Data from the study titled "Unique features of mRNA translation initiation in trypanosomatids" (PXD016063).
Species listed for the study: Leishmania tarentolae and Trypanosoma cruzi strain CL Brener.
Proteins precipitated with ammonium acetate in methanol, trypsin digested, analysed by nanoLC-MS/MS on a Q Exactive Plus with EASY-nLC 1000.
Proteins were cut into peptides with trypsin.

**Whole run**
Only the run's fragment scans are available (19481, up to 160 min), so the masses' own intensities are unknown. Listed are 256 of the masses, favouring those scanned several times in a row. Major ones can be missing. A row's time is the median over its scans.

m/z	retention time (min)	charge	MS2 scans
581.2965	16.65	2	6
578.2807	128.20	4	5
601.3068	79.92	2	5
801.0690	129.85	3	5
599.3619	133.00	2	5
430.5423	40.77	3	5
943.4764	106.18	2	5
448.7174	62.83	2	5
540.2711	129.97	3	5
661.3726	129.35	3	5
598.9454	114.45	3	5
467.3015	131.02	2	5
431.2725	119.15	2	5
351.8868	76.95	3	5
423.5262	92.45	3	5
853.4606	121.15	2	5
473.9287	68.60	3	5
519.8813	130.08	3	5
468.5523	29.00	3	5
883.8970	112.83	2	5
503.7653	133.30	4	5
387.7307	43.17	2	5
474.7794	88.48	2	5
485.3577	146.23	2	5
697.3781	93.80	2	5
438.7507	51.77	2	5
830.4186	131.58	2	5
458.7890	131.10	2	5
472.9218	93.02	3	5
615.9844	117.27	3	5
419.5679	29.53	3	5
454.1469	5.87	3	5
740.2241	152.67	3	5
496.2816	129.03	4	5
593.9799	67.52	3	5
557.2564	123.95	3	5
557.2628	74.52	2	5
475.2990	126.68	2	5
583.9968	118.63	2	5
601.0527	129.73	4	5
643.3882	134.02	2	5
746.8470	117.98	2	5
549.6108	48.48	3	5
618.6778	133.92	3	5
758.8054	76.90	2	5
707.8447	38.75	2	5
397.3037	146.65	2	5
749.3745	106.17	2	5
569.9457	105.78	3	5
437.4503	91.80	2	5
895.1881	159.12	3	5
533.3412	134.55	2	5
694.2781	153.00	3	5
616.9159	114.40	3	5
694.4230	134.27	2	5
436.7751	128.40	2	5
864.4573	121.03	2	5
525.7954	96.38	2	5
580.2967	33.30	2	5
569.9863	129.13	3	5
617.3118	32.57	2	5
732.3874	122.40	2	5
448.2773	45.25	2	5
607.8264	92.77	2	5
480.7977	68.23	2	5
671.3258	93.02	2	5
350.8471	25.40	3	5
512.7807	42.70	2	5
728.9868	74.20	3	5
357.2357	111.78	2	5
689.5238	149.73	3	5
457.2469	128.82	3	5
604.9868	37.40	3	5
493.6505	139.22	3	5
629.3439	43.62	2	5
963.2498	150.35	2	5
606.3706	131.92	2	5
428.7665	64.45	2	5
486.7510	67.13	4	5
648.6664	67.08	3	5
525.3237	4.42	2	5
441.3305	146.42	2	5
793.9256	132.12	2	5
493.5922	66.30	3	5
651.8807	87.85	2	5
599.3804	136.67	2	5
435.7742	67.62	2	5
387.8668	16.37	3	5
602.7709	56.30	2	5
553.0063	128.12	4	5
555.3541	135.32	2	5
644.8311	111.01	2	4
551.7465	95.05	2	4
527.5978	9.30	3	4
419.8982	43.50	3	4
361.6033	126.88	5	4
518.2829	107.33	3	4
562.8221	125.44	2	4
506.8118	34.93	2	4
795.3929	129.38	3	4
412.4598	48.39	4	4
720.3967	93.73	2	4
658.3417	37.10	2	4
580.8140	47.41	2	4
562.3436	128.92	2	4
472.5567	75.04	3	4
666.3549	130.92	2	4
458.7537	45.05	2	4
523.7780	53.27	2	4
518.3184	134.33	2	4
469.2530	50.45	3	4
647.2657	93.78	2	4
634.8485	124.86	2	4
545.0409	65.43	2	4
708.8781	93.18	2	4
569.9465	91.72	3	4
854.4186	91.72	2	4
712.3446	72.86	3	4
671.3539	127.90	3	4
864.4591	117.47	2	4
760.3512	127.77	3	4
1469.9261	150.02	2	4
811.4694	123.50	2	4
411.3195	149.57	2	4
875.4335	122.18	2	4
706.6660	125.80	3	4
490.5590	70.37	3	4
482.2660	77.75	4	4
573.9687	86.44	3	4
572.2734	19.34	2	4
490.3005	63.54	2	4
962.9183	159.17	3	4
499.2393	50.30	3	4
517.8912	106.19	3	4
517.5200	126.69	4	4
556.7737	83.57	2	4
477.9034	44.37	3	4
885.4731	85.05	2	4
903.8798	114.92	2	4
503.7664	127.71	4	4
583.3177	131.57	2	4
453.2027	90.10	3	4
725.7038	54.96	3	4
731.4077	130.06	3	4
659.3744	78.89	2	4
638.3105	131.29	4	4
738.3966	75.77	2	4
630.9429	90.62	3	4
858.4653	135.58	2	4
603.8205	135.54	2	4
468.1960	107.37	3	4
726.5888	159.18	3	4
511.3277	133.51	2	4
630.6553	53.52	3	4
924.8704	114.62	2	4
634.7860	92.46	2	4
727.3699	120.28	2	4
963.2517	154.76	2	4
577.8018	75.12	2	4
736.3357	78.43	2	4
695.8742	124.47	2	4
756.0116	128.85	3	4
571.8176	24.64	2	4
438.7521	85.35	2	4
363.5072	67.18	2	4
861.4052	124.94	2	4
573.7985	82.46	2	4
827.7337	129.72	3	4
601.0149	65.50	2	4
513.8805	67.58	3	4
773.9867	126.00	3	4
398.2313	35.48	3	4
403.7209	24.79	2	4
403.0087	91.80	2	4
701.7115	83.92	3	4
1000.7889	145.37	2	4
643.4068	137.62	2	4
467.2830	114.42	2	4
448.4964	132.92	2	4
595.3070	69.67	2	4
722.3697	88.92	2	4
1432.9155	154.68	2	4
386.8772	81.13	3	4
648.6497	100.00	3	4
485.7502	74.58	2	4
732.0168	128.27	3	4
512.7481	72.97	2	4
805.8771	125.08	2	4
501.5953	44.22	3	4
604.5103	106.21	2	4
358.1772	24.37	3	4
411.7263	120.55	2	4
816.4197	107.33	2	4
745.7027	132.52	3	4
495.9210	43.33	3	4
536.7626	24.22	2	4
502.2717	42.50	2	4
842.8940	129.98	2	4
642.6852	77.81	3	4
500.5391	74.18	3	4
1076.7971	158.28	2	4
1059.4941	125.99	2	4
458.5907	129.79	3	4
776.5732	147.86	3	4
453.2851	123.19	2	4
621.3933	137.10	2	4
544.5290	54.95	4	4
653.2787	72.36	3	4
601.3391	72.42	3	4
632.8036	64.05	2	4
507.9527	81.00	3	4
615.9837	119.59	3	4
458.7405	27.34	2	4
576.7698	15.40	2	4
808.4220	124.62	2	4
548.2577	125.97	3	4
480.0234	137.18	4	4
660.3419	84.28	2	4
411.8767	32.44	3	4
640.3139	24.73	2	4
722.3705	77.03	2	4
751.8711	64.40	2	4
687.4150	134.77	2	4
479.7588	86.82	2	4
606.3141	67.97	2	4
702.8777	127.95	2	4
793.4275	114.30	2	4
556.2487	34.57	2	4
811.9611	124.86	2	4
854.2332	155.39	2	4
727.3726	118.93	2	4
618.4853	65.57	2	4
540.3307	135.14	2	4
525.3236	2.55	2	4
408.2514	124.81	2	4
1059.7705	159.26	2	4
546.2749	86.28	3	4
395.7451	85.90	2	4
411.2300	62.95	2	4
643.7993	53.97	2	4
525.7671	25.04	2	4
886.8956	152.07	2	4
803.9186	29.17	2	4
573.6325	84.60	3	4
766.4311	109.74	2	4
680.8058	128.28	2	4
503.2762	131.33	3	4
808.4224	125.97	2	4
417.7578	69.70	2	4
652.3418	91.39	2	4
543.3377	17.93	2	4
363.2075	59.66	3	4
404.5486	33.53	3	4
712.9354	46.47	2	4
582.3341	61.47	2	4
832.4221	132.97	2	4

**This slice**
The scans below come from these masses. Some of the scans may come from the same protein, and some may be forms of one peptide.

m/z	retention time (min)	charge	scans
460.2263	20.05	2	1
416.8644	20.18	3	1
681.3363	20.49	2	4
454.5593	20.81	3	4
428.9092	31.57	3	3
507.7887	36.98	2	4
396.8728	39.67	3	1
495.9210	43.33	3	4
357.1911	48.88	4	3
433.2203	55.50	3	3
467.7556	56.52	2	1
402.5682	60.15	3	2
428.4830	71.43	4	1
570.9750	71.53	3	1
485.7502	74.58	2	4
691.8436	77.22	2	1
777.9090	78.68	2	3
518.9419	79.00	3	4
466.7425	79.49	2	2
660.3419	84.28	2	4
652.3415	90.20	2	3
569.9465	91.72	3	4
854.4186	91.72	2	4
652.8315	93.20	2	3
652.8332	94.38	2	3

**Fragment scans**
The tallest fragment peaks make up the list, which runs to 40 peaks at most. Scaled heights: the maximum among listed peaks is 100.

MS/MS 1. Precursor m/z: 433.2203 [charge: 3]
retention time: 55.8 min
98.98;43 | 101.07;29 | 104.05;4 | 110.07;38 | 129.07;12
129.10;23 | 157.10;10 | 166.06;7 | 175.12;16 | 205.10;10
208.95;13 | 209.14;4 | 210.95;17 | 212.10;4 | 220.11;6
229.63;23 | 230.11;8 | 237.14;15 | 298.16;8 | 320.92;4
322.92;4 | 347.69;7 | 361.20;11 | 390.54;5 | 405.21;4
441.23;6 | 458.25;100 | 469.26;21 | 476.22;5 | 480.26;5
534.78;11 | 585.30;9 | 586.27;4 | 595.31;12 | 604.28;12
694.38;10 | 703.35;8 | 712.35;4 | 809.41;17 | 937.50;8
Assignments: 175.12: y1 +R; 361.20: y2 +W; 458.25: y3 +P; 229.63: y3^2; 595.31: y4 +H; 298.16: y4^2; 694.38: y5 +V; 347.69: y5^2; 809.41: y6 +D; 405.21: y6^2; 937.50: y7 +K; 469.26: y7^2; 534.78: y8^2 +M; 585.30: y9^2 +T; 390.54: y9^3; 129.07: b2 +GA; 230.11: b3 +T; 604.28: b6 +MKD; 703.35: b7 +V; 441.23: y3-NH3; 212.10: b3-H2O; 586.27: b6-H2O; 101.07: a2; 209.14: int. VH-CO; 237.14: int. VH; 476.22: int. TMKD; 480.26: int. KDVH; 104.05: M immonium; 110.07: H immonium
Possible identities:
#1 GATMKDVHPWR (99%)
From: Ribosomal protein S19, putative (Tc00.1047053510879.20, Q4DJY1, Trypanosoma cruzi)

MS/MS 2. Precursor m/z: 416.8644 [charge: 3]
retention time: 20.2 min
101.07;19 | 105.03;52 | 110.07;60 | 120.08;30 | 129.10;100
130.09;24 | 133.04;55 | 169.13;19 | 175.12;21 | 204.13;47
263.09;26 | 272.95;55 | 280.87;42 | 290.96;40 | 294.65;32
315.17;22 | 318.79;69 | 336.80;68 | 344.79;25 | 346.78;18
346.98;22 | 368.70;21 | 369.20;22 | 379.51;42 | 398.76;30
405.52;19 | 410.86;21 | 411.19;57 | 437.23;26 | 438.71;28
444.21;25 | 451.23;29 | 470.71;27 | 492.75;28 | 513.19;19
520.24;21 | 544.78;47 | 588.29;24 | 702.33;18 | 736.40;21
Assignments: 204.13: y2 +GK; 736.40: y6; 368.70: y6^2; 437.23: y7^2 +H; 544.78: y9^2 +SQ; 513.19: b4; 129.10: y1-H2O; 130.09: y1-NH3; 315.17: y3-H2O; 444.21: y4-NH3; 492.75: y8-NH3^2; 133.04: a1; 410.86: precursor-H2O^3; 411.19: precursor-NH3^3; 101.07: Q immonium; 110.07: H immonium; 120.08: F immonium
Possible identities:
#1 C[Carbamidomethyl]SQHFKQEGK (80%)
From: Ribosomal protein S19, putative (Tc00.1047053510879.20, Q4DJY1, Trypanosoma cruzi), if the peptide is right

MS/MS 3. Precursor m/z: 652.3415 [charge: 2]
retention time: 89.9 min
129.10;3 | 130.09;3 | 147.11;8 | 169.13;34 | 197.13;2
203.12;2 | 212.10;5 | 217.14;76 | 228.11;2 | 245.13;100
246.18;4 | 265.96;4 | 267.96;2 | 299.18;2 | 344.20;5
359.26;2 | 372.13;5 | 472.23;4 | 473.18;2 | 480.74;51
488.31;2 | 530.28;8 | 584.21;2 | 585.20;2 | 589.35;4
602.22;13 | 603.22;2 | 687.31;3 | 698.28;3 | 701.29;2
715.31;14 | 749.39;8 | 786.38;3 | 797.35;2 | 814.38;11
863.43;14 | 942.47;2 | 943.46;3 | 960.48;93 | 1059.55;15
Assignments: 147.11: y1 +K; 246.18: y2 +V; 359.26: y3 +I; 488.31: y4 +E; 589.35: y5 +T; 749.39: y6 +C[Carbamidomethyl]; 863.43: y7 +N; 960.48: y8 +P; 480.74: y8^2; 1059.55: y9 +V; 530.28: y9^2; 245.13: b2 +LM; 344.20: b3 +V; 129.10: y1-H2O; 130.09: y1-NH3; 942.47: y8-H2O; 943.46: y8-NH3; 472.23: y8-NH3^2; 217.14: a2; 169.13: int. VP-CO; 197.13: int. VP; 212.10: int. PN; 372.13: int. PNC[Carbamidomethyl]; 473.18: int. PNC[Carbamidomethyl]T; 602.22: int. PNC[Carbamidomethyl]TE; 715.31: int. PNC[Carbamidomethyl]TEI
Possible identities:
#1 LMVPNC[Carbamidomethyl]TEIVK (99%)
From: Ribosomal protein S19, putative (Tc00.1047053510879.20, Q4DJY1, Trypanosoma cruzi)

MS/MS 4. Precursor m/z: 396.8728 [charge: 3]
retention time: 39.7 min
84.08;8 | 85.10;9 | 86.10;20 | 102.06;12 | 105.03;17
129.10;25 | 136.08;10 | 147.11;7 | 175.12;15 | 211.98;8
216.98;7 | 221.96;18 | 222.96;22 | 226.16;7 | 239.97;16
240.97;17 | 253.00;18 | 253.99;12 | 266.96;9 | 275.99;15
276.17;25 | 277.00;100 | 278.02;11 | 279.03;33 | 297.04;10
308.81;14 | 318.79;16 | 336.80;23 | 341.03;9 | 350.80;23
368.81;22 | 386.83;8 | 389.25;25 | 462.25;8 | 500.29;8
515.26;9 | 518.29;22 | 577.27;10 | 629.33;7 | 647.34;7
Assignments: 175.12: y1 +R; 276.17: y2 +T; 389.25: y3 +I; 518.29: y4 +E; 647.34: y5 +E; 226.16: b2 +PK; 500.29: y4-H2O; 629.33: y5-H2O; 84.08: K-NH3 immonium; 86.10: L/I immonium; 102.06: E immonium
Possible identities:
#1 PKVGC[Carbamidomethyl]EEITR (99%)
From: Uncharacterized protein (Tc00.1047053510121.190, Q4DQ10, Trypanosoma cruzi)

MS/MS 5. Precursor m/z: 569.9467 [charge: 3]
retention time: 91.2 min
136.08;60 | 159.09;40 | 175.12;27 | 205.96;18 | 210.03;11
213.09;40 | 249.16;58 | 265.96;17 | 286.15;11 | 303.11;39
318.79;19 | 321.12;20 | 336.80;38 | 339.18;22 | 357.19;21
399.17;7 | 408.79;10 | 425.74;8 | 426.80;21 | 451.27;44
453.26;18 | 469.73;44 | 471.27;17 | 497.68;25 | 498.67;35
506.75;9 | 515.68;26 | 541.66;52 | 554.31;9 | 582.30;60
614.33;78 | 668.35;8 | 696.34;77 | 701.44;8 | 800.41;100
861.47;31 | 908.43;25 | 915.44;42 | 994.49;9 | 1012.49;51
Assignments: 175.12: y1 +R; 451.27: y3 +YI; 614.33: y4 +Y; 800.41: y5 +W; 915.44: y6 +D; 1012.49: y7 +P; 506.75: y7^2; 286.15: b2 +ER; 357.19: b3 +A; 582.30: b5 +PQ; 696.34: b6 +N; 908.43: b8 +PD; 994.49: y7-H2O; 339.18: b3-H2O; 554.31: a5; 668.35: a6; 213.09: int. PD; 399.17: int. PDW; 453.26: int. RAPQ; 136.08: Y immonium; 159.09: W immonium
Possible identities:
#1 ERAPQNPDWYYIR (99%)
From: Ribosomal protein S19, putative (Tc00.1047053510879.20, Q4DJY1, Trypanosoma cruzi)

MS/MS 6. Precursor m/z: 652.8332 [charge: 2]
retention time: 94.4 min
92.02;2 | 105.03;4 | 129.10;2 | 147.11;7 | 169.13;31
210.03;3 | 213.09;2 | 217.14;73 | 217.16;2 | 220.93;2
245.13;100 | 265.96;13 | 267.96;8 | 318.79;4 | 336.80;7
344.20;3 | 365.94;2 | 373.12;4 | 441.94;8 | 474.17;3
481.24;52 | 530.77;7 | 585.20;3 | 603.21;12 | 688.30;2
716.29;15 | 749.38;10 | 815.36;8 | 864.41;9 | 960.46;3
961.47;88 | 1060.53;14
Against scan 3, the neutral mass is about 0.98 Da heavier. Shared peaks include that scan's b2, b3, y1 and y6. Moved by the same mass, divided by the ion's charge: scan 3's y7 to 864.41, y8 to 961.47, y8^2 to 481.24, y9 to 1060.53, y9^2 to 530.77.
Assignments: 147.11: y1 +K; 749.38: y6; 864.41: y7 +N[Deamidated]; 961.47: y8 +P; 481.24: y8^2; 1060.53: y9 +V; 530.77: y9^2; 245.13: b2 +LM; 344.20: b3 +V; 129.10: y1-H2O; 217.14: a2; 213.09: int. PN[Deamidated]; 373.12: int. PN[Deamidated]C[Carbamidomethyl]; 474.17: int. PN[Deamidated]C[Carbamidomethyl]T; 603.21: int. PN[Deamidated]C[Carbamidomethyl]TE; 716.29: int. PN[Deamidated]C[Carbamidomethyl]TEI
Possible identities:
#1 LMVPN[Deamidated]C[Carbamidomethyl]TEIVK (99%)
From: Ribosomal protein S19, putative (Tc00.1047053510879.20, Q4DJY1, Trypanosoma cruzi)

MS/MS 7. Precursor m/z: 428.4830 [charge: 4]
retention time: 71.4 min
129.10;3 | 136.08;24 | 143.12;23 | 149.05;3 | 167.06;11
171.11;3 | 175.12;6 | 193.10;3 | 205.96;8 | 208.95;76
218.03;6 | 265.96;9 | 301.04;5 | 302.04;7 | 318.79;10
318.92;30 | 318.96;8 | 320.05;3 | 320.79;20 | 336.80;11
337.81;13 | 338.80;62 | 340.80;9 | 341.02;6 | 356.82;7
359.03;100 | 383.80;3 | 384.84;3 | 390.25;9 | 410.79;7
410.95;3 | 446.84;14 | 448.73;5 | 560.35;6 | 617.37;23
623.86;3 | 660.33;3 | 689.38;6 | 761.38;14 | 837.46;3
Assignments: 175.12: y1 +R; 390.25: y3 +SK; 560.35: y5 +GL; 617.37: y6 +G; 837.46: y8 +GY; 623.86: y12^2; 689.38: y13^2 +M; 171.11: b2 +AV; 143.12: a2; 136.08: Y immonium
Possible identities:
#1 AVYMRPGVGYGGLSKR (99%)
From: Ribosomal protein S19, putative (Tc00.1047053510879.20, Q4DJY1, Trypanosoma cruzi)

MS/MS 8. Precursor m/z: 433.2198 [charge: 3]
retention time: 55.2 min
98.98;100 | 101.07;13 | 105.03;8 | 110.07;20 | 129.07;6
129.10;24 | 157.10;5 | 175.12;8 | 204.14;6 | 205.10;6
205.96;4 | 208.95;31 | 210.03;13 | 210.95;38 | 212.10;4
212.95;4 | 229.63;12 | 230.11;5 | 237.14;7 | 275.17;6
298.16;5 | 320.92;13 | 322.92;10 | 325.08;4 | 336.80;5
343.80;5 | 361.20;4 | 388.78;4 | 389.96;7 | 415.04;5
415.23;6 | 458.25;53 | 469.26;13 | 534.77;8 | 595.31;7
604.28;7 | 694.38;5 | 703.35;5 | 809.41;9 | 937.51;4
Same precursor as scan 1. Shared peaks include that scan's y3^2, y4, y4^2, y5, y6, y7, y7^2 and y8^2.
Assignments: 175.12: y1 +R; 361.20: y2 +W; 458.25: y3 +P; 229.63: y3^2; 595.31: y4 +H; 298.16: y4^2; 694.38: y5 +V; 809.41: y6 +D; 937.51: y7 +K; 469.26: y7^2; 534.77: y8^2 +M; 129.07: b2 +GA; 230.11: b3 +T; 604.28: b6 +MKD; 703.35: b7 +V; 212.10: b3-H2O; 101.07: a2; 110.07: H immonium
Possible identities:
#1 GATMKDVHPWR (99%)
From: Ribosomal protein S19, putative (Tc00.1047053510879.20, Q4DJY1, Trypanosoma cruzi)

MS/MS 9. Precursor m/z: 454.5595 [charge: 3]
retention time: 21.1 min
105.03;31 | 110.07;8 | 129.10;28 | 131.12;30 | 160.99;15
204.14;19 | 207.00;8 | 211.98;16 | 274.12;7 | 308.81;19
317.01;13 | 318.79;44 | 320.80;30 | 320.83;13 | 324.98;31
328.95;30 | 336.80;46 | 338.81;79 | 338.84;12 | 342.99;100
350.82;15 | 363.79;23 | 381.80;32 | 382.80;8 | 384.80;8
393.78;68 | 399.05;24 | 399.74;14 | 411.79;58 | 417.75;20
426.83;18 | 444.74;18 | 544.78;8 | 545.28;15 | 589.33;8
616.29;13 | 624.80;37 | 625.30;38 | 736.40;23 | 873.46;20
Assignments: 204.14: y2 +GK; 589.33: y5 +KQE; 736.40: y6 +F; 873.46: y7 +H; 544.78: y9^2 +SQ; 624.80: y10^2 +C[Carbamidomethyl]; 274.12: b2 +LC[Carbamidomethyl]; 129.10: y1-H2O; 616.29: y10-NH3^2; 110.07: H immonium; 625.30: y10^2 13C
Possible identities:
#1 LC[Carbamidomethyl]SQHFKQEGK (90%)
From: Ribosomal protein S19, putative (Tc00.1047053510879.20, Q4DJY1, Trypanosoma cruzi)

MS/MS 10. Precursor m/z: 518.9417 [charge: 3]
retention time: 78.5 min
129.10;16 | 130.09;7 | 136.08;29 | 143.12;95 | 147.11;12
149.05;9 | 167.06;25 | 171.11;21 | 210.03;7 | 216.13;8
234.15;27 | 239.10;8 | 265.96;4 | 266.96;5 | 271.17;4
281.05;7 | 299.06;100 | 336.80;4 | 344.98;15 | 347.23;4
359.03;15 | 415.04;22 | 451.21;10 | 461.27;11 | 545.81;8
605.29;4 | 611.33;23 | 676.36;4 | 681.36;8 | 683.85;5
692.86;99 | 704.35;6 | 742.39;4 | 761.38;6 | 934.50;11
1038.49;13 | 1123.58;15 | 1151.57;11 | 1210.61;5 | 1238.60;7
Relative to scan 7, the neutral mass is about 156.10 Da lighter. Recurring here: that scan's b2. Moved by the same mass, divided by the ion's charge: that scan's y3 to 234.15 (y2 here), y6 to 461.27 (y5 here), y8 to 681.36 (y7 here), y12^2 to 545.81 (y11^2 here), y13^2 to 611.33 (y12^2 here).
Assignments: 147.11: y1 +K; 234.15: y2 +S; 347.23: y3 +L; 461.27: y5 +GG; 681.36: y7 +GY; 934.50: y10 +PGV; 545.81: y11^2 +R; 611.33: y12^2 +M; 692.86: y13^2 +Y; 742.39: y14^2 +V; 171.11: b2 +AV; 1151.57: b11; 129.10: y1-H2O; 130.09: y1-NH3; 216.13: y2-H2O; 683.85: y13-H2O^2; 143.12: a2; 1123.58: a11; 451.21: int. YMR; 136.08: Y immonium
Possible identities:
#1 AVYMRPGVGYGGLSK (99%)
From: Ribosomal protein S19, putative (Tc00.1047053510879.20, Q4DJY1, Trypanosoma cruzi)

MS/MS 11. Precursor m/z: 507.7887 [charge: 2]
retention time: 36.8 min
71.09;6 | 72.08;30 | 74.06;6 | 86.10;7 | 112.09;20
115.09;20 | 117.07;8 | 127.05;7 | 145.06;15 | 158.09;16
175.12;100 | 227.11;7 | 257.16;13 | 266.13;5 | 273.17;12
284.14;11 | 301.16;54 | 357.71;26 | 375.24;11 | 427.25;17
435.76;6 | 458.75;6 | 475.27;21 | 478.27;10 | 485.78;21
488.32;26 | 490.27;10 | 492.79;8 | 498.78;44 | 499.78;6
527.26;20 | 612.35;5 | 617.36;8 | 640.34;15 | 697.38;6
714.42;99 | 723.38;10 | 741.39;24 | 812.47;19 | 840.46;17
Assignments: 175.12: y1 +R; 375.24: y3 +TV; 488.32: y4 +I; 617.36: y5 +E; 714.42: y6 +P; 357.71: y6^2; 435.76: y7^2 +R; 145.06: b2 +GS; 301.16: b3 +R; 527.26: b5 +PE; 640.34: b6 +I; 741.39: b7 +T; 840.46: b8 +V; 158.09: y1-NH3; 257.16: y2-NH3; 427.25: y7-NH3^2; 127.05: b2-H2O; 284.14: b3-NH3; 723.38: b7-H2O; 117.07: a2; 273.17: a3; 612.35: a6; 812.47: a8; 498.78: precursor-H2O^2; 72.08: V immonium; 74.06: T immonium; 86.10: L/I immonium; 112.09: R-NH3 immonium
Possible identities:
#1 GSRPEITVR (99%)
From: Ribosomal protein S19, putative (Tc00.1047053510879.20, Q4DJY1, Trypanosoma cruzi)

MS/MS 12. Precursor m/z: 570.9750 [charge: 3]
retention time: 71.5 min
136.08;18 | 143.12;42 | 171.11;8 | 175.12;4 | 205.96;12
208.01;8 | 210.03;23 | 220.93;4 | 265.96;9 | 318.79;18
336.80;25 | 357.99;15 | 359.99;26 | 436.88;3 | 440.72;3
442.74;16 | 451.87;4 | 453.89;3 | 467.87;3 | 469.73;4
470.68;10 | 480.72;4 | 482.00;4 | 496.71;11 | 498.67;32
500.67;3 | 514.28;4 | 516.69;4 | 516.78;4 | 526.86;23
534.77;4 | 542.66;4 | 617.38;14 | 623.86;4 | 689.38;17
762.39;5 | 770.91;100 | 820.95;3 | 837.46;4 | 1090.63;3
The same neutral mass as scan 7, at another charge and at about the same time. The peaks in common include that scan's b2, y1, y6, y8, y12^2 and y13^2.
Assignments: 175.12: y1 +R; 617.38: y6; 837.46: y8 +GY; 623.86: y12^2; 689.38: y13^2 +M; 770.91: y14^2 +Y; 514.28: y14^3; 171.11: b2 +AV; 762.39: y14-NH3^2; 143.12: a2; 136.08: Y immonium
Possible identities:
#1 AVYMRPGVGYGGLSKR (90%)
From: Ribosomal protein S19, putative (Tc00.1047053510879.20, Q4DJY1, Trypanosoma cruzi)

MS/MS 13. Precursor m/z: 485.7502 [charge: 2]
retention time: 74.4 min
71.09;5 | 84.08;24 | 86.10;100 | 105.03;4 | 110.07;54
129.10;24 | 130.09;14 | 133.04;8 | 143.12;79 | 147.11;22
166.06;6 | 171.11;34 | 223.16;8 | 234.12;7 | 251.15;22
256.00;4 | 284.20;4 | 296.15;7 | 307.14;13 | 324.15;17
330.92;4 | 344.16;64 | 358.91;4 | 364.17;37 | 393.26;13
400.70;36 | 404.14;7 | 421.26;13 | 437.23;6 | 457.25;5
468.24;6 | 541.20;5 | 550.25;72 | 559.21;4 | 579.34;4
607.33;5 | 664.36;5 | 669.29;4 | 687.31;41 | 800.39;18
Assignments: 147.11: y1 +K; 307.14: y2 +C[Carbamidomethyl]; 364.17: y3 +G; 550.25: y4 +W; 687.31: y5 +H; 344.16: y5^2; 800.39: y6 +L; 400.70: y6^2; 171.11: b2 +GL; 284.20: b3 +L; 421.26: b4 +H; 607.33: b5 +W; 664.36: b6 +G; 129.10: y1-H2O; 130.09: y1-NH3; 143.12: a2; 393.26: a4; 579.34: a5; 223.16: int. LH-CO; 251.15: int. LH; 296.15: int. HW-CO; 324.15: int. HW; 404.14: int. WGC[Carbamidomethyl]; 437.23: int. LHW; 541.20: int. HWGC[Carbamidomethyl]; 84.08: K-NH3 immonium; 86.10: L/I immonium; 110.07: H immonium; 133.04: C(cam) immonium
Possible identities:
#1 GLLHWGC[Carbamidomethyl]K (99%)
From: Ribosomal protein S19, putative (Tc00.1047053510879.20, Q4DJY1, Trypanosoma cruzi)

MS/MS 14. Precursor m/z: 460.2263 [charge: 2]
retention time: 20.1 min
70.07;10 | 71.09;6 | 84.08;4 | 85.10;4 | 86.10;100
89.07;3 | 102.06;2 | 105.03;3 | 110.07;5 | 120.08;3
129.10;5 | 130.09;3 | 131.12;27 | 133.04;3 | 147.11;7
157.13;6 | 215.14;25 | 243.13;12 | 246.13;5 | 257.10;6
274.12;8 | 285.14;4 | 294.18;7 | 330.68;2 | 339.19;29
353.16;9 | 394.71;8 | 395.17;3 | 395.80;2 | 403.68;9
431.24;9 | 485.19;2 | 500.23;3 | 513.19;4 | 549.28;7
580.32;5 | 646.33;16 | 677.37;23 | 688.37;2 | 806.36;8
Against scan 9, this peptide measures about 442.22 Da lighter. Shared peaks include that scan's b2. Moved by the same mass, divided by the ion's charge: scan 9's y5 to 147.11 (y1 here), y6 to 294.18 (y2 here), y7 to 431.24 (y3 here), y10^2 to 403.68 (y6^2 here).
Assignments: 147.11: y1 +K; 294.18: y2 +F; 431.24: y3 +H; 646.33: y5 +SQ; 806.36: y6 +C[Carbamidomethyl]; 403.68: y6^2; 274.12: b2 +LC[Carbamidomethyl]; 129.10: y1-H2O; 130.09: y1-NH3; 395.17: y6-NH3^2; 246.13: a2; 285.14: int. HF; 353.16: int. SQH; 500.23: int. SQHF; 513.19: int. C[Carbamidomethyl]SQH; 84.08: K-NH3 immonium; 86.10: L/I immonium; 110.07: H immonium; 120.08: F immonium; 133.04: C(cam) immonium
Possible identities:
#1 LC[Carbamidomethyl]SQHFK (99%)
From: Ribosomal protein S19, putative (Tc00.1047053510879.20, Q4DJY1, Trypanosoma cruzi)

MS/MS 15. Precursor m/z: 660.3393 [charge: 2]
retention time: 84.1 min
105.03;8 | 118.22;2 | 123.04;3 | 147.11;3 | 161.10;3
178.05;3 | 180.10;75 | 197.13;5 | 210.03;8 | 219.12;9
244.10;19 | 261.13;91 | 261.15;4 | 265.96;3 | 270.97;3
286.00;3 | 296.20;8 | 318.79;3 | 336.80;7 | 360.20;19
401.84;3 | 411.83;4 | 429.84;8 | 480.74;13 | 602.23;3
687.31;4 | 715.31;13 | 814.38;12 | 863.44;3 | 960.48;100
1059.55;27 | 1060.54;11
Compared with scan 3, this peptide measures about 16.00 Da heavier. Shared peaks include scan 3's y1, y7, y8, y8^2 and y9. Moved by the same mass: scan 3's b2 to 261.13, b3 to 360.20.
Assignments: 147.11: y1 +K; 863.44: y7; 960.48: y8 +P; 480.74: y8^2; 1059.55: y9 +V; 261.13: b2 +LM[Oxidation]; 360.20: b3 +V; 197.13: b2-CH4SO; 296.20: b3-CH4SO; 602.23: int. PNC[Carbamidomethyl]TE; 715.31: int. PNC[Carbamidomethyl]TEI
Possible identities:
#1 LM[Oxidation]VPNC[Carbamidomethyl]TEIVK (90%)
From: Ribosomal protein S19, putative (Tc00.1047053510879.20, Q4DJY1, Trypanosoma cruzi)

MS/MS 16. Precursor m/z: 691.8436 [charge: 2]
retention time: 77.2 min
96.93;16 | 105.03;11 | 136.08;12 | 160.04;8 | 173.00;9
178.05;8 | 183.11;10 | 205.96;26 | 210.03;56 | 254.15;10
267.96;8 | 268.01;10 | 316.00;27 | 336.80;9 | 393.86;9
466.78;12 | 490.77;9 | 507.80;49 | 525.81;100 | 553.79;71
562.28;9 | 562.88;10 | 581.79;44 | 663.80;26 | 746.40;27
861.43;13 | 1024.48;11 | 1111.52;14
Assignments: 562.28: y5; 746.40: y7 +AL; 861.43: y8 +D; 1024.48: y9 +Y; 1111.52: y10 +S; 183.11: b2-H2O; 254.15: b3-H2O; 136.08: Y immonium
Possible identities:
#1 LSASYDALETANK (90%)
From: 60S ribosomal protein L23a, putative (Tc00.1047053509151.140, Q4DI49, Trypanosoma cruzi)

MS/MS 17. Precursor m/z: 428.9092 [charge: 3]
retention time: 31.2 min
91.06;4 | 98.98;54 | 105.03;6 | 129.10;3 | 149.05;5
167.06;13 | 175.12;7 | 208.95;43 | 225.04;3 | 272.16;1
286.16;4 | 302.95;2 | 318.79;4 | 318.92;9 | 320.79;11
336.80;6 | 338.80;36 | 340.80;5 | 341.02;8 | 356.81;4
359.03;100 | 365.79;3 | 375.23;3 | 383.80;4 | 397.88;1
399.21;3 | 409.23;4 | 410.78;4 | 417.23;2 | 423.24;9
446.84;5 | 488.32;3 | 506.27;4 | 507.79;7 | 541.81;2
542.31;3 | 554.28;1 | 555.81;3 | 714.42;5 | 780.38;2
Compared with scan 11, the neutral mass is about 270.14 Da heavier. Recurring here: scan 11's y1, y3, y4 and y6.
Assignments: 175.12: y1 +R; 375.23: y3 +TV; 488.32: y4 +I; 714.42: y6 +PE; 507.79: y9^2 +GSR; 286.16: b5^2; 399.21: b7^2 +PE; 506.27: b9^2 +IT; 555.81: b10^2 +V; 554.28: b5-NH3; 780.38: b7-NH3; 423.24: precursor-NH3^3
Possible identities:
#1 NRGSRPEITVR (90%)
From: Ribosomal protein S19, putative (Tc00.1047053510879.20, Q4DJY1, Trypanosoma cruzi)

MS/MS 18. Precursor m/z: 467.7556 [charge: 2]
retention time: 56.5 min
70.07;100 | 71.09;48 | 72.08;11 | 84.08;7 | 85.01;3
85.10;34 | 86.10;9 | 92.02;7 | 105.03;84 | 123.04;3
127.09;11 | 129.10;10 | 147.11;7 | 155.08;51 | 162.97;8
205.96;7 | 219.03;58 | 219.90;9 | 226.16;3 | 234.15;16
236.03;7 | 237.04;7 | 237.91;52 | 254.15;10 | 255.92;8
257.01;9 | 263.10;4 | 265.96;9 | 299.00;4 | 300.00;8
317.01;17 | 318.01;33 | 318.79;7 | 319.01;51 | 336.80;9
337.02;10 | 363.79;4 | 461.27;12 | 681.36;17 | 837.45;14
Relative to scan 10, this peptide measures about 620.31 Da lighter. Shared peaks include that scan's y1, y2, y5 and y7.
Assignments: 147.11: y1 +K; 234.15: y2 +S; 461.27: y5 +GGL; 681.36: y7 +GY; 837.45: y9 +GV; 155.08: b2 +PG; 254.15: b3 +V; 129.10: y1-H2O; 127.09: a2; 226.16: a3; 70.07: P immonium; 72.08: V immonium; 84.08: K-NH3 immonium; 86.10: L/I immonium
Possible identities:
#1 PGVGYGGLSK (99%)
From: Ribosomal protein S19, putative (Tc00.1047053510879.20, Q4DJY1, Trypanosoma cruzi)

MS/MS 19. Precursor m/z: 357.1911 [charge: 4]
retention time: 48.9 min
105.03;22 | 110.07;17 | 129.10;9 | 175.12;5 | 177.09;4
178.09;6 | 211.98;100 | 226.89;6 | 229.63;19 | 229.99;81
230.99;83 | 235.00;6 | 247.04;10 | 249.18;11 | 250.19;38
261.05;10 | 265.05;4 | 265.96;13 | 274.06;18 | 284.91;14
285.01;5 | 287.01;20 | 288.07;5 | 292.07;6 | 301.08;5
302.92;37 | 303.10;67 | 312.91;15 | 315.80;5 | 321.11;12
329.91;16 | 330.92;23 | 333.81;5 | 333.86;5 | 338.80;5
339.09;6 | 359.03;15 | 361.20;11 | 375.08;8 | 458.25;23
Against scan 1, this peptide measures about 128.10 Da heavier. Recurring here: scan 1's y1, y2, y3 and y3^2.
Assignments: 175.12: y1 +R; 361.20: y2 +W; 458.25: y3 +P; 229.63: y3^2; 110.07: H immonium
Possible identities:
#1 KGATMKDVHPWR (90%)
From: Ribosomal protein S19, putative (Tc00.1047053510879.20, Q4DJY1, Trypanosoma cruzi)

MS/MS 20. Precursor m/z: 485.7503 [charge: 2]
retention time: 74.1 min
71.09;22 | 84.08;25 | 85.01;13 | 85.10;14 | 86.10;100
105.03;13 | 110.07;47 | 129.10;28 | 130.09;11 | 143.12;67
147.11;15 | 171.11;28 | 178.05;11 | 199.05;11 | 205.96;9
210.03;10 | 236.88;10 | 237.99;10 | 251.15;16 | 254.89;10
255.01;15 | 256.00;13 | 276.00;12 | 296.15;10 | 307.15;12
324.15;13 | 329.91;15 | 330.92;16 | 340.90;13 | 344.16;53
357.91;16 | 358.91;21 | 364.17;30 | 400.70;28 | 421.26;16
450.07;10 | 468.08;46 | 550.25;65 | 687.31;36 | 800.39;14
The same precursor as scan 13 and at about the same time. The peaks in common include scan 13's y1, y2, y3, y4, y5, y5^2, y6 and y6^2.
Assignments: 147.11: y1 +K; 307.15: y2 +C[Carbamidomethyl]; 364.17: y3 +G; 550.25: y4 +W; 687.31: y5 +H; 344.16: y5^2; 800.39: y6 +L; 400.70: y6^2; 171.11: b2 +GL; 421.26: b4 +LH; 129.10: y1-H2O; 130.09: y1-NH3; 143.12: a2; 251.15: int. LH; 296.15: int. HW-CO; 324.15: int. HW; 84.08: K-NH3 immonium; 86.10: L/I immonium; 110.07: H immonium
Possible identities:
#1 GLLHWGC[Carbamidomethyl]K (99%)
From: Ribosomal protein S19, putative (Tc00.1047053510879.20, Q4DJY1, Trypanosoma cruzi)

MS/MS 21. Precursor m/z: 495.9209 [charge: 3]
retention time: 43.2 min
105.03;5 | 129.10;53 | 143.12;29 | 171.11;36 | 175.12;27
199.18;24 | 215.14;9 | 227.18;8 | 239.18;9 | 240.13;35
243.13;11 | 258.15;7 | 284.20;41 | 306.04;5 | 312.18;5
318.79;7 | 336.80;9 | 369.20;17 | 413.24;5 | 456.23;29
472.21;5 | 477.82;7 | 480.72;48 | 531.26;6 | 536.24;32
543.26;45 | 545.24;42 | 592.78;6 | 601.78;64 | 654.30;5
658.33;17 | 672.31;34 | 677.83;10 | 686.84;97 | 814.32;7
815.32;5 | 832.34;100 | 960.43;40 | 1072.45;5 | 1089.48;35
Assignments: 175.12: y1 +R; 312.18: y2 +H; 369.20: y3 +G; 456.23: y4 +S; 543.26: y5 +S; 672.31: y6 +E; 832.34: y7 +C[Carbamidomethyl]; 960.43: y8 +K; 480.72: y8^2; 1089.48: y9 +E; 545.24: y9^2; 601.78: y10^2 +I; 658.33: y11^2 +L; 686.84: y12^2 +G; 171.11: b2 +LG; 284.20: b3 +L; 654.30: y6-H2O; 814.32: y7-H2O; 815.32: y7-NH3; 472.21: y8-NH3^2; 1072.45: y9-NH3; 536.24: y9-H2O^2; 592.78: y10-H2O^2; 677.83: y12-H2O^2; 143.12: a2; 199.18: int. LI-CO; 215.14: int. IE-CO; 227.18: int. LI; 240.13: int. EK-H2O; 243.13: int. IE; 258.15: int. EK; 413.24: int. GLIE; 531.26: int. IEKC[Carbamidomethyl]
Possible identities:
#1 LGLIEKC[Carbamidomethyl]ESSGHR (99%)
From: Ribosomal protein S19, putative (Tc00.1047053510879.20, Q4DJY1, Trypanosoma cruzi)

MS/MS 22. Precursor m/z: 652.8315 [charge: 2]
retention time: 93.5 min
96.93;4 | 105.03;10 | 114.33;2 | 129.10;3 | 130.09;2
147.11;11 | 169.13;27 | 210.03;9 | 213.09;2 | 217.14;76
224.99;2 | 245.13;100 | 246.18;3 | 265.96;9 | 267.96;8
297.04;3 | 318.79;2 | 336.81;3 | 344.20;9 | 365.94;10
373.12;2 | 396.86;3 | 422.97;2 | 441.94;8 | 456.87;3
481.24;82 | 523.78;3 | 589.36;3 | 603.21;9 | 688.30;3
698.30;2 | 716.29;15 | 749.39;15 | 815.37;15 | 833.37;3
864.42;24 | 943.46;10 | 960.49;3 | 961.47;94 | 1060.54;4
Same precursor as scan 6. Shared peaks include scan 6's b2, b3, y1, y6, y7, y8, y8^2 and y9.
Assignments: 147.11: y1 +K; 246.18: y2 +V; 589.36: y5 +TEI; 749.39: y6 +C[Carbamidomethyl]; 864.42: y7 +N[Deamidated]; 961.47: y8 +P; 481.24: y8^2; 1060.54: y9 +V; 245.13: b2 +LM; 344.20: b3 +V; 129.10: y1-H2O; 130.09: y1-NH3; 943.46: y8-H2O; 698.30: b6-H2O; 217.14: a2; 213.09: int. PN[Deamidated]; 373.12: int. PN[Deamidated]C[Carbamidomethyl]; 603.21: int. PN[Deamidated]C[Carbamidomethyl]TE; 716.29: int. PN[Deamidated]C[Carbamidomethyl]TEI
Possible identities:
#1 LMVPN[Deamidated]C[Carbamidomethyl]TEIVK (99%)
From: Ribosomal protein S19, putative (Tc00.1047053510879.20, Q4DJY1, Trypanosoma cruzi)

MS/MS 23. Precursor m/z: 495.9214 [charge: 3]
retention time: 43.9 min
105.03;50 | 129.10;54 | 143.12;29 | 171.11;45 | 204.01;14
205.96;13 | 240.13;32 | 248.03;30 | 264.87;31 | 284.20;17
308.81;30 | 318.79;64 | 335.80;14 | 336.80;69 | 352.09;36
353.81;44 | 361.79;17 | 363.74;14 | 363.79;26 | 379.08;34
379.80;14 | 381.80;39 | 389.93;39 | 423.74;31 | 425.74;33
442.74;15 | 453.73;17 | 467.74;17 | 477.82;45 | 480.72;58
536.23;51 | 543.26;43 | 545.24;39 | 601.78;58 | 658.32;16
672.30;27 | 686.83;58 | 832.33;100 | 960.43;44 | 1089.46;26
Same precursor as scan 21. Shared peaks include scan 21's y7, y8, y8^2, y9, y9^2, y10^2, y11^2 and y12^2.
Assignments: 543.26: y5; 672.30: y6 +E; 832.33: y7 +C[Carbamidomethyl]; 960.43: y8 +K; 480.72: y8^2; 1089.46: y9 +E; 545.24: y9^2; 601.78: y10^2 +I; 658.32: y11^2 +L; 686.83: y12^2 +G; 171.11: b2 +LG; 284.20: b3 +L; 536.23: y9-H2O^2; 143.12: a2
Possible identities:
#1 LGLIEKC[Carbamidomethyl]ESSGHR (99%)
From: Ribosomal protein S19, putative (Tc00.1047053510879.20, Q4DJY1, Trypanosoma cruzi)

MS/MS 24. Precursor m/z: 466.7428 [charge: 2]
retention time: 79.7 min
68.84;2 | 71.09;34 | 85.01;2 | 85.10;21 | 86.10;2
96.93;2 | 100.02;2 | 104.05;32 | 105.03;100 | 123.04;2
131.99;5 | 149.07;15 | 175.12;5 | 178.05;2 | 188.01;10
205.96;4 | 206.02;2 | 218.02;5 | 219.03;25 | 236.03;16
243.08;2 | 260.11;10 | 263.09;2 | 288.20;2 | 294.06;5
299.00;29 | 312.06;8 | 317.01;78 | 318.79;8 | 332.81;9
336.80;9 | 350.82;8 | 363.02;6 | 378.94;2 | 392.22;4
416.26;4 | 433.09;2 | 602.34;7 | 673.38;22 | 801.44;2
Assignments: 175.12: y1 +R; 288.20: y2 +L; 416.26: y3 +Q; 602.34: y4 +W; 673.38: y5 +A; 801.44: y6 +Q; 260.11: b2 +MQ; 243.08: b2-NH3; 86.10: L/I immonium; 104.05: M immonium
Possible identities:
#1 MQAWQLR (99%)
From: Uncharacterized protein (Tc00.1047053510121.190, Q4DQ10, Trypanosoma cruzi)

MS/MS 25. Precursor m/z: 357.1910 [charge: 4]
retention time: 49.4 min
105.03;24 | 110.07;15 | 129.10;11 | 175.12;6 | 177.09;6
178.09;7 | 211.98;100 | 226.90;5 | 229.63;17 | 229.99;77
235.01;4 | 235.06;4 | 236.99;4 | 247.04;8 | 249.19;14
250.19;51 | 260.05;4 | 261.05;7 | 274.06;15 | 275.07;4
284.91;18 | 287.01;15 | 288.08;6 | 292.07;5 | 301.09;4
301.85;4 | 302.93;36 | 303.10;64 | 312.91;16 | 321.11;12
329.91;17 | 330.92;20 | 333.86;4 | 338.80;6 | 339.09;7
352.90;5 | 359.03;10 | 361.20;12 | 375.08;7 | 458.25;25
The same precursor as scan 19. The peaks in common include scan 19's y1, y2, y3 and y3^2.
Assignments: 175.12: y1 +R; 361.20: y2 +W; 458.25: y3 +P; 229.63: y3^2; 110.07: H immonium
Possible identities:
#1 KGATMKDVHPWR (90%)
From: Ribosomal protein S19, putative (Tc00.1047053510879.20, Q4DJY1, Trypanosoma cruzi)

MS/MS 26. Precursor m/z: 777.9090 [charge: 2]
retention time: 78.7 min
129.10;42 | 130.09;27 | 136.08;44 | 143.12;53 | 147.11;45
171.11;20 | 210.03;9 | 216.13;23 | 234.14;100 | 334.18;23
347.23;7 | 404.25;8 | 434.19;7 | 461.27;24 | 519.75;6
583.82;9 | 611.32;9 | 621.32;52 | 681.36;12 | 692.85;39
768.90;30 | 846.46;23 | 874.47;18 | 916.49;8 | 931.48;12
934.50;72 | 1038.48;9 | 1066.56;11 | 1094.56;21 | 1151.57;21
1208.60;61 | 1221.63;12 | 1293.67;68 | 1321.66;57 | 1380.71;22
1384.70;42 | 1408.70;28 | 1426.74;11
Same neutral mass as scan 10, at another charge and at about the same time. The peaks in common include that scan's y1, y2, y3, y5, y7, y10, y12^2 and y13^2.
Assignments: 147.11: y1 +K; 234.14: y2 +S; 347.23: y3 +L; 404.25: y4 +G; 461.27: y5 +G; 681.36: y7 +GY; 934.50: y10 +PGV; 1221.63: y12 +MR; 611.32: y12^2; 1384.70: y13 +Y; 692.85: y13^2; 171.11: b2 +AV; 334.18: b3 +Y; 621.32: b5 +MR; 874.47: b8 +PGV; 931.48: b9 +G; 1094.56: b10 +Y; 1151.57: b11 +G; 1208.60: b12 +G; 1321.66: b13 +L; 1408.70: b14 +S; 129.10: y1-H2O; 130.09: y1-NH3; 216.13: y2-H2O; 916.49: y10-H2O; 143.12: a2; 846.46: a8; 1066.56: a10; 1293.67: a13; 1380.71: a14; 768.90: precursor-H2O^2; 136.08: Y immonium
Possible identities:
#1 AVYMRPGVGYGGLSK (99%)
From: Ribosomal protein S19, putative (Tc00.1047053510879.20, Q4DJY1, Trypanosoma cruzi)

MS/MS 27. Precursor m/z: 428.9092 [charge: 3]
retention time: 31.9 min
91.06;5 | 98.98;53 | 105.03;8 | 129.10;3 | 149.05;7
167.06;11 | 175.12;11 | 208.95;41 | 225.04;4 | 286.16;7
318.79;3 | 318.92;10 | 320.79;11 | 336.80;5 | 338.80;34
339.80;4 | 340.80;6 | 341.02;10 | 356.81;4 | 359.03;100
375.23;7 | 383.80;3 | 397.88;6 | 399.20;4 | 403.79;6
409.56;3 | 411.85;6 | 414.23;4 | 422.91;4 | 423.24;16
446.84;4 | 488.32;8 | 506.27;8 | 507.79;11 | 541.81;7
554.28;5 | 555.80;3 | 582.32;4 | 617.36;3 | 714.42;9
The same precursor as scan 17. Shared peaks include that scan's b7^2, b9^2, b10^2, y1, y3, y4, y6 and y9^2.
Assignments: 175.12: y1 +R; 375.23: y3 +TV; 488.32: y4 +I; 617.36: y5 +E; 714.42: y6 +P; 507.79: y9^2 +GSR; 286.16: b5^2; 399.20: b7^2 +PE; 506.27: b9^2 +IT; 555.80: b10^2 +V; 554.28: b5-NH3; 422.91: precursor-H2O^3; 423.24: precursor-NH3^3
Possible identities:
#1 NRGSRPEITVR (99%)
From: Ribosomal protein S19, putative (Tc00.1047053510879.20, Q4DJY1, Trypanosoma cruzi)

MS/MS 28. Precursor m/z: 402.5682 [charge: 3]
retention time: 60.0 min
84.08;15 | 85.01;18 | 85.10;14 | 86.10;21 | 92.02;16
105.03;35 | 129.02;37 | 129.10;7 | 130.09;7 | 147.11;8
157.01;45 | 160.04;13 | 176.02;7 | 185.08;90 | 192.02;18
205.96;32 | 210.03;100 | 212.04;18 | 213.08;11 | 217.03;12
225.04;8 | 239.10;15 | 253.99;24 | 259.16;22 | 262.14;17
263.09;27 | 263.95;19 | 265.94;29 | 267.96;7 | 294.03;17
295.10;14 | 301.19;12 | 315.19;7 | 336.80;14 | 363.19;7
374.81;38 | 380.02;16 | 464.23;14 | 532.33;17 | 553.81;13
Assignments: 147.11: y1 +K; 262.14: y2 +D; 363.19: y3 +T; 464.23: y4 +T; 553.81: y9^2; 532.33: b4; 315.19: b5^2 +P; 129.10: y1-H2O; 130.09: y1-NH3; 84.08: K-NH3 immonium; 86.10: L/I immonium
Possible identities:
#1 VIRYPLTTDK (90%)
From: 60S ribosomal protein L23a, putative (Tc00.1047053509151.140, Q4DI49, Trypanosoma cruzi)

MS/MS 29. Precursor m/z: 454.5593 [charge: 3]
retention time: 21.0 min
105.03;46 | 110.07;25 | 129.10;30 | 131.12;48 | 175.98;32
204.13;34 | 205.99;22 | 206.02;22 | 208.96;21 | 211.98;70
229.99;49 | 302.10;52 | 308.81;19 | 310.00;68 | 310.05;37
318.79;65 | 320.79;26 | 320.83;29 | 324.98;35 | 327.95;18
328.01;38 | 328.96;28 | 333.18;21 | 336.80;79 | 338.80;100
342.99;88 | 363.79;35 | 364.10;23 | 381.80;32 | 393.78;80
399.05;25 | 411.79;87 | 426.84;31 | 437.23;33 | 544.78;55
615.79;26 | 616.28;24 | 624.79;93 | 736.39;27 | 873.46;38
Same precursor as scan 9 and at about the same time. Shared peaks include that scan's y2, y7, y9^2 and y10^2.
Assignments: 204.13: y2 +GK; 333.18: y3 +E; 873.46: y7; 437.23: y7^2; 544.78: y9^2 +SQ; 624.79: y10^2 +C[Carbamidomethyl]; 129.10: y1-H2O; 615.79: y10-H2O^2; 616.28: y10-NH3^2; 110.07: H immonium
Possible identities:
#1 LC[Carbamidomethyl]SQHFKQEGK (99%)
From: Ribosomal protein S19, putative (Tc00.1047053510879.20, Q4DJY1, Trypanosoma cruzi)

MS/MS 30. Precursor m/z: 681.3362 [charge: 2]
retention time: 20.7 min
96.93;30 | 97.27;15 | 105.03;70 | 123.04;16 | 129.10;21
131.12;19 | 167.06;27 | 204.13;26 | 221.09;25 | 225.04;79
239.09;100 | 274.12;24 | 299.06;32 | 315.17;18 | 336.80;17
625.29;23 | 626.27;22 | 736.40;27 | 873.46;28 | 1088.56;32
Same neutral mass as scan 9, at another charge and at about the same time. Recurring here: scan 9's b2, y2, y6 and y7.
Assignments: 204.13: y2 +GK; 736.40: y6; 873.46: y7 +H; 1088.56: y9 +SQ; 274.12: b2 +LC[Carbamidomethyl]; 626.27: b5 +SQH; 129.10: y1-H2O; 315.17: y3-H2O
Possible identities:
#1 LC[Carbamidomethyl]SQHFKQEGK (90%)
From: Ribosomal protein S19, putative (Tc00.1047053510879.20, Q4DJY1, Trypanosoma cruzi)

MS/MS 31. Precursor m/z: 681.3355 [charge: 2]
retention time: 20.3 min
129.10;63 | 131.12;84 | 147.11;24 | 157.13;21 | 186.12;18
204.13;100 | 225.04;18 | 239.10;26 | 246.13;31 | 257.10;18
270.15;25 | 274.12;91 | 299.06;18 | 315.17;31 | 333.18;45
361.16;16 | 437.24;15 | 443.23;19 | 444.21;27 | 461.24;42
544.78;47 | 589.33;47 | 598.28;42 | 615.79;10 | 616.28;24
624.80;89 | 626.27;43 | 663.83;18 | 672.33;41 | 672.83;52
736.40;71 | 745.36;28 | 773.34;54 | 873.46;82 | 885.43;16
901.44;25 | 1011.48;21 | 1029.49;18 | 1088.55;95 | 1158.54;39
Same neutral mass as scan 9, in a different charge state. Recurring here: that scan's b2, y2, y5, y6, y7, y9^2 and y10^2.
Assignments: 147.11: y1 +K; 204.13: y2 +G; 333.18: y3 +E; 461.24: y4 +Q; 589.33: y5 +K; 736.40: y6 +F; 873.46: y7 +H; 437.24: y7^2; 1088.55: y9 +SQ; 544.78: y9^2; 624.80: y10^2 +C[Carbamidomethyl]; 274.12: b2 +LC[Carbamidomethyl]; 361.16: b3 +S; 626.27: b5 +QH; 773.34: b6 +F; 901.44: b7 +K; 1029.49: b8 +Q; 1158.54: b9 +E; 129.10: y1-H2O; 186.12: y2-H2O; 315.17: y3-H2O; 443.23: y4-H2O; 444.21: y4-NH3; 615.79: y10-H2O^2; 616.28: y10-NH3^2; 1011.48: b8-H2O; 246.13: a2; 598.28: a5; 672.33: precursor-H2O^2; 672.83: precursor-NH3^2
Possible identities:
#1 LC[Carbamidomethyl]SQHFKQEGK (99%)
From: Ribosomal protein S19, putative (Tc00.1047053510879.20, Q4DJY1, Trypanosoma cruzi)

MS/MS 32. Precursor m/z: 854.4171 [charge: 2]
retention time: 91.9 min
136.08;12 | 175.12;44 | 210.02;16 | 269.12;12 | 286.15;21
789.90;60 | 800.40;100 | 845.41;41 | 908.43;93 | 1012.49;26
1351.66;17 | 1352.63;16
The same neutral mass as scan 5, at another charge. Recurring here: that scan's b2, b8, y1, y5 and y7.
Assignments: 175.12: y1 +R; 800.40: y5; 1012.49: y7 +PD; 1351.66: y10 +PQN; 789.90: y12^2 +RA; 286.15: b2 +ER; 908.43: b8; 269.12: b2-NH3; 845.41: precursor-H2O^2; 136.08: Y immonium
Possible identities:
#1 ERAPQNPDWYYIR (99%)
From: Ribosomal protein S19, putative (Tc00.1047053510879.20, Q4DJY1, Trypanosoma cruzi)

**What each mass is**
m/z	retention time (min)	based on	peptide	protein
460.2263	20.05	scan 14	LC[Carbamidomethyl]SQHFK	Ribosomal protein S19, putative (Q4DJY1)
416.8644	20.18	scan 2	C[Carbamidomethyl]SQHFKQEGK (uncertain)	Ribosomal protein S19, putative (Q4DJY1), if the peptide is right
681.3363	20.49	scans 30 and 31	LC[Carbamidomethyl]SQHFKQEGK	Ribosomal protein S19, putative (Q4DJY1)
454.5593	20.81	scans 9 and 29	LC[Carbamidomethyl]SQHFKQEGK	Ribosomal protein S19, putative (Q4DJY1)
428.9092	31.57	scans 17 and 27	NRGSRPEITVR	Ribosomal protein S19, putative (Q4DJY1)
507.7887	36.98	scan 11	GSRPEITVR	Ribosomal protein S19, putative (Q4DJY1)
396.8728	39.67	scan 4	PKVGC[Carbamidomethyl]EEITR	Uncharacterized protein (Q4DQ10)
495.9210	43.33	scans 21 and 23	LGLIEKC[Carbamidomethyl]ESSGHR	Ribosomal protein S19, putative (Q4DJY1)
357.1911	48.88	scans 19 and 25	KGATMKDVHPWR	Ribosomal protein S19, putative (Q4DJY1)
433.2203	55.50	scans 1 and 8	GATMKDVHPWR	Ribosomal protein S19, putative (Q4DJY1)
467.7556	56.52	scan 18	PGVGYGGLSK	Ribosomal protein S19, putative (Q4DJY1)
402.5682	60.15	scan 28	VIRYPLTTDK	60S ribosomal protein L23a, putative (Q4DI49)
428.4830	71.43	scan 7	AVYMRPGVGYGGLSKR	Ribosomal protein S19, putative (Q4DJY1)
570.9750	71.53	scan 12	AVYMRPGVGYGGLSKR	Ribosomal protein S19, putative (Q4DJY1)
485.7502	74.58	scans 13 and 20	GLLHWGC[Carbamidomethyl]K	Ribosomal protein S19, putative (Q4DJY1)
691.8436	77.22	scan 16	LSASYDALETANK	60S ribosomal protein L23a, putative (Q4DI49)
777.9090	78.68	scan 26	AVYMRPGVGYGGLSK	Ribosomal protein S19, putative (Q4DJY1)
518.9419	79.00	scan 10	AVYMRPGVGYGGLSK	Ribosomal protein S19, putative (Q4DJY1)
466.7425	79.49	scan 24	MQAWQLR	Uncharacterized protein (Q4DQ10)
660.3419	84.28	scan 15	LM[Oxidation]VPNC[Carbamidomethyl]TEIVK	Ribosomal protein S19, putative (Q4DJY1)
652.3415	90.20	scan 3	LMVPNC[Carbamidomethyl]TEIVK	Ribosomal protein S19, putative (Q4DJY1)
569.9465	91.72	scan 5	ERAPQNPDWYYIR	Ribosomal protein S19, putative (Q4DJY1)
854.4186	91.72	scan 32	ERAPQNPDWYYIR	Ribosomal protein S19, putative (Q4DJY1)
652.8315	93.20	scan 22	LMVPN[Deamidated]C[Carbamidomethyl]TEIVK	Ribosomal protein S19, putative (Q4DJY1)
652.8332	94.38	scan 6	LMVPN[Deamidated]C[Carbamidomethyl]TEIVK	Ribosomal protein S19, putative (Q4DJY1)

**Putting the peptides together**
- Scans 1, 3, 5, 6, 7, 8, 9, 10, 11, 12, 13, 14, 15, 17, 18, 19, 20, 21, 22, 23, 25, 26, 27, 29, 30, 31 and 32: 13 peptides of Ribosomal protein S19, putative (Tc00.1047053510879.20, Q4DJY1, Trypanosoma cruzi). These scans cover residues 19-30, 34-55, 61-73, 80-95, 101-111, 115-122 and 127-139 of its 167 residues. Scan 2 may belong here too.
- Scans 4 and 24: 2 peptides of Uncharacterized protein (Tc00.1047053510121.190, Q4DQ10, Trypanosoma cruzi). These scans cover residues 10-19 and 37-43 of its 151 residues.
- Scans 16 and 28: 2 peptides of 60S ribosomal protein L23a, putative (Tc00.1047053509151.140, Q4DI49, Trypanosoma cruzi). These scans cover residues 146-155 and 210-222 of its 226 residues.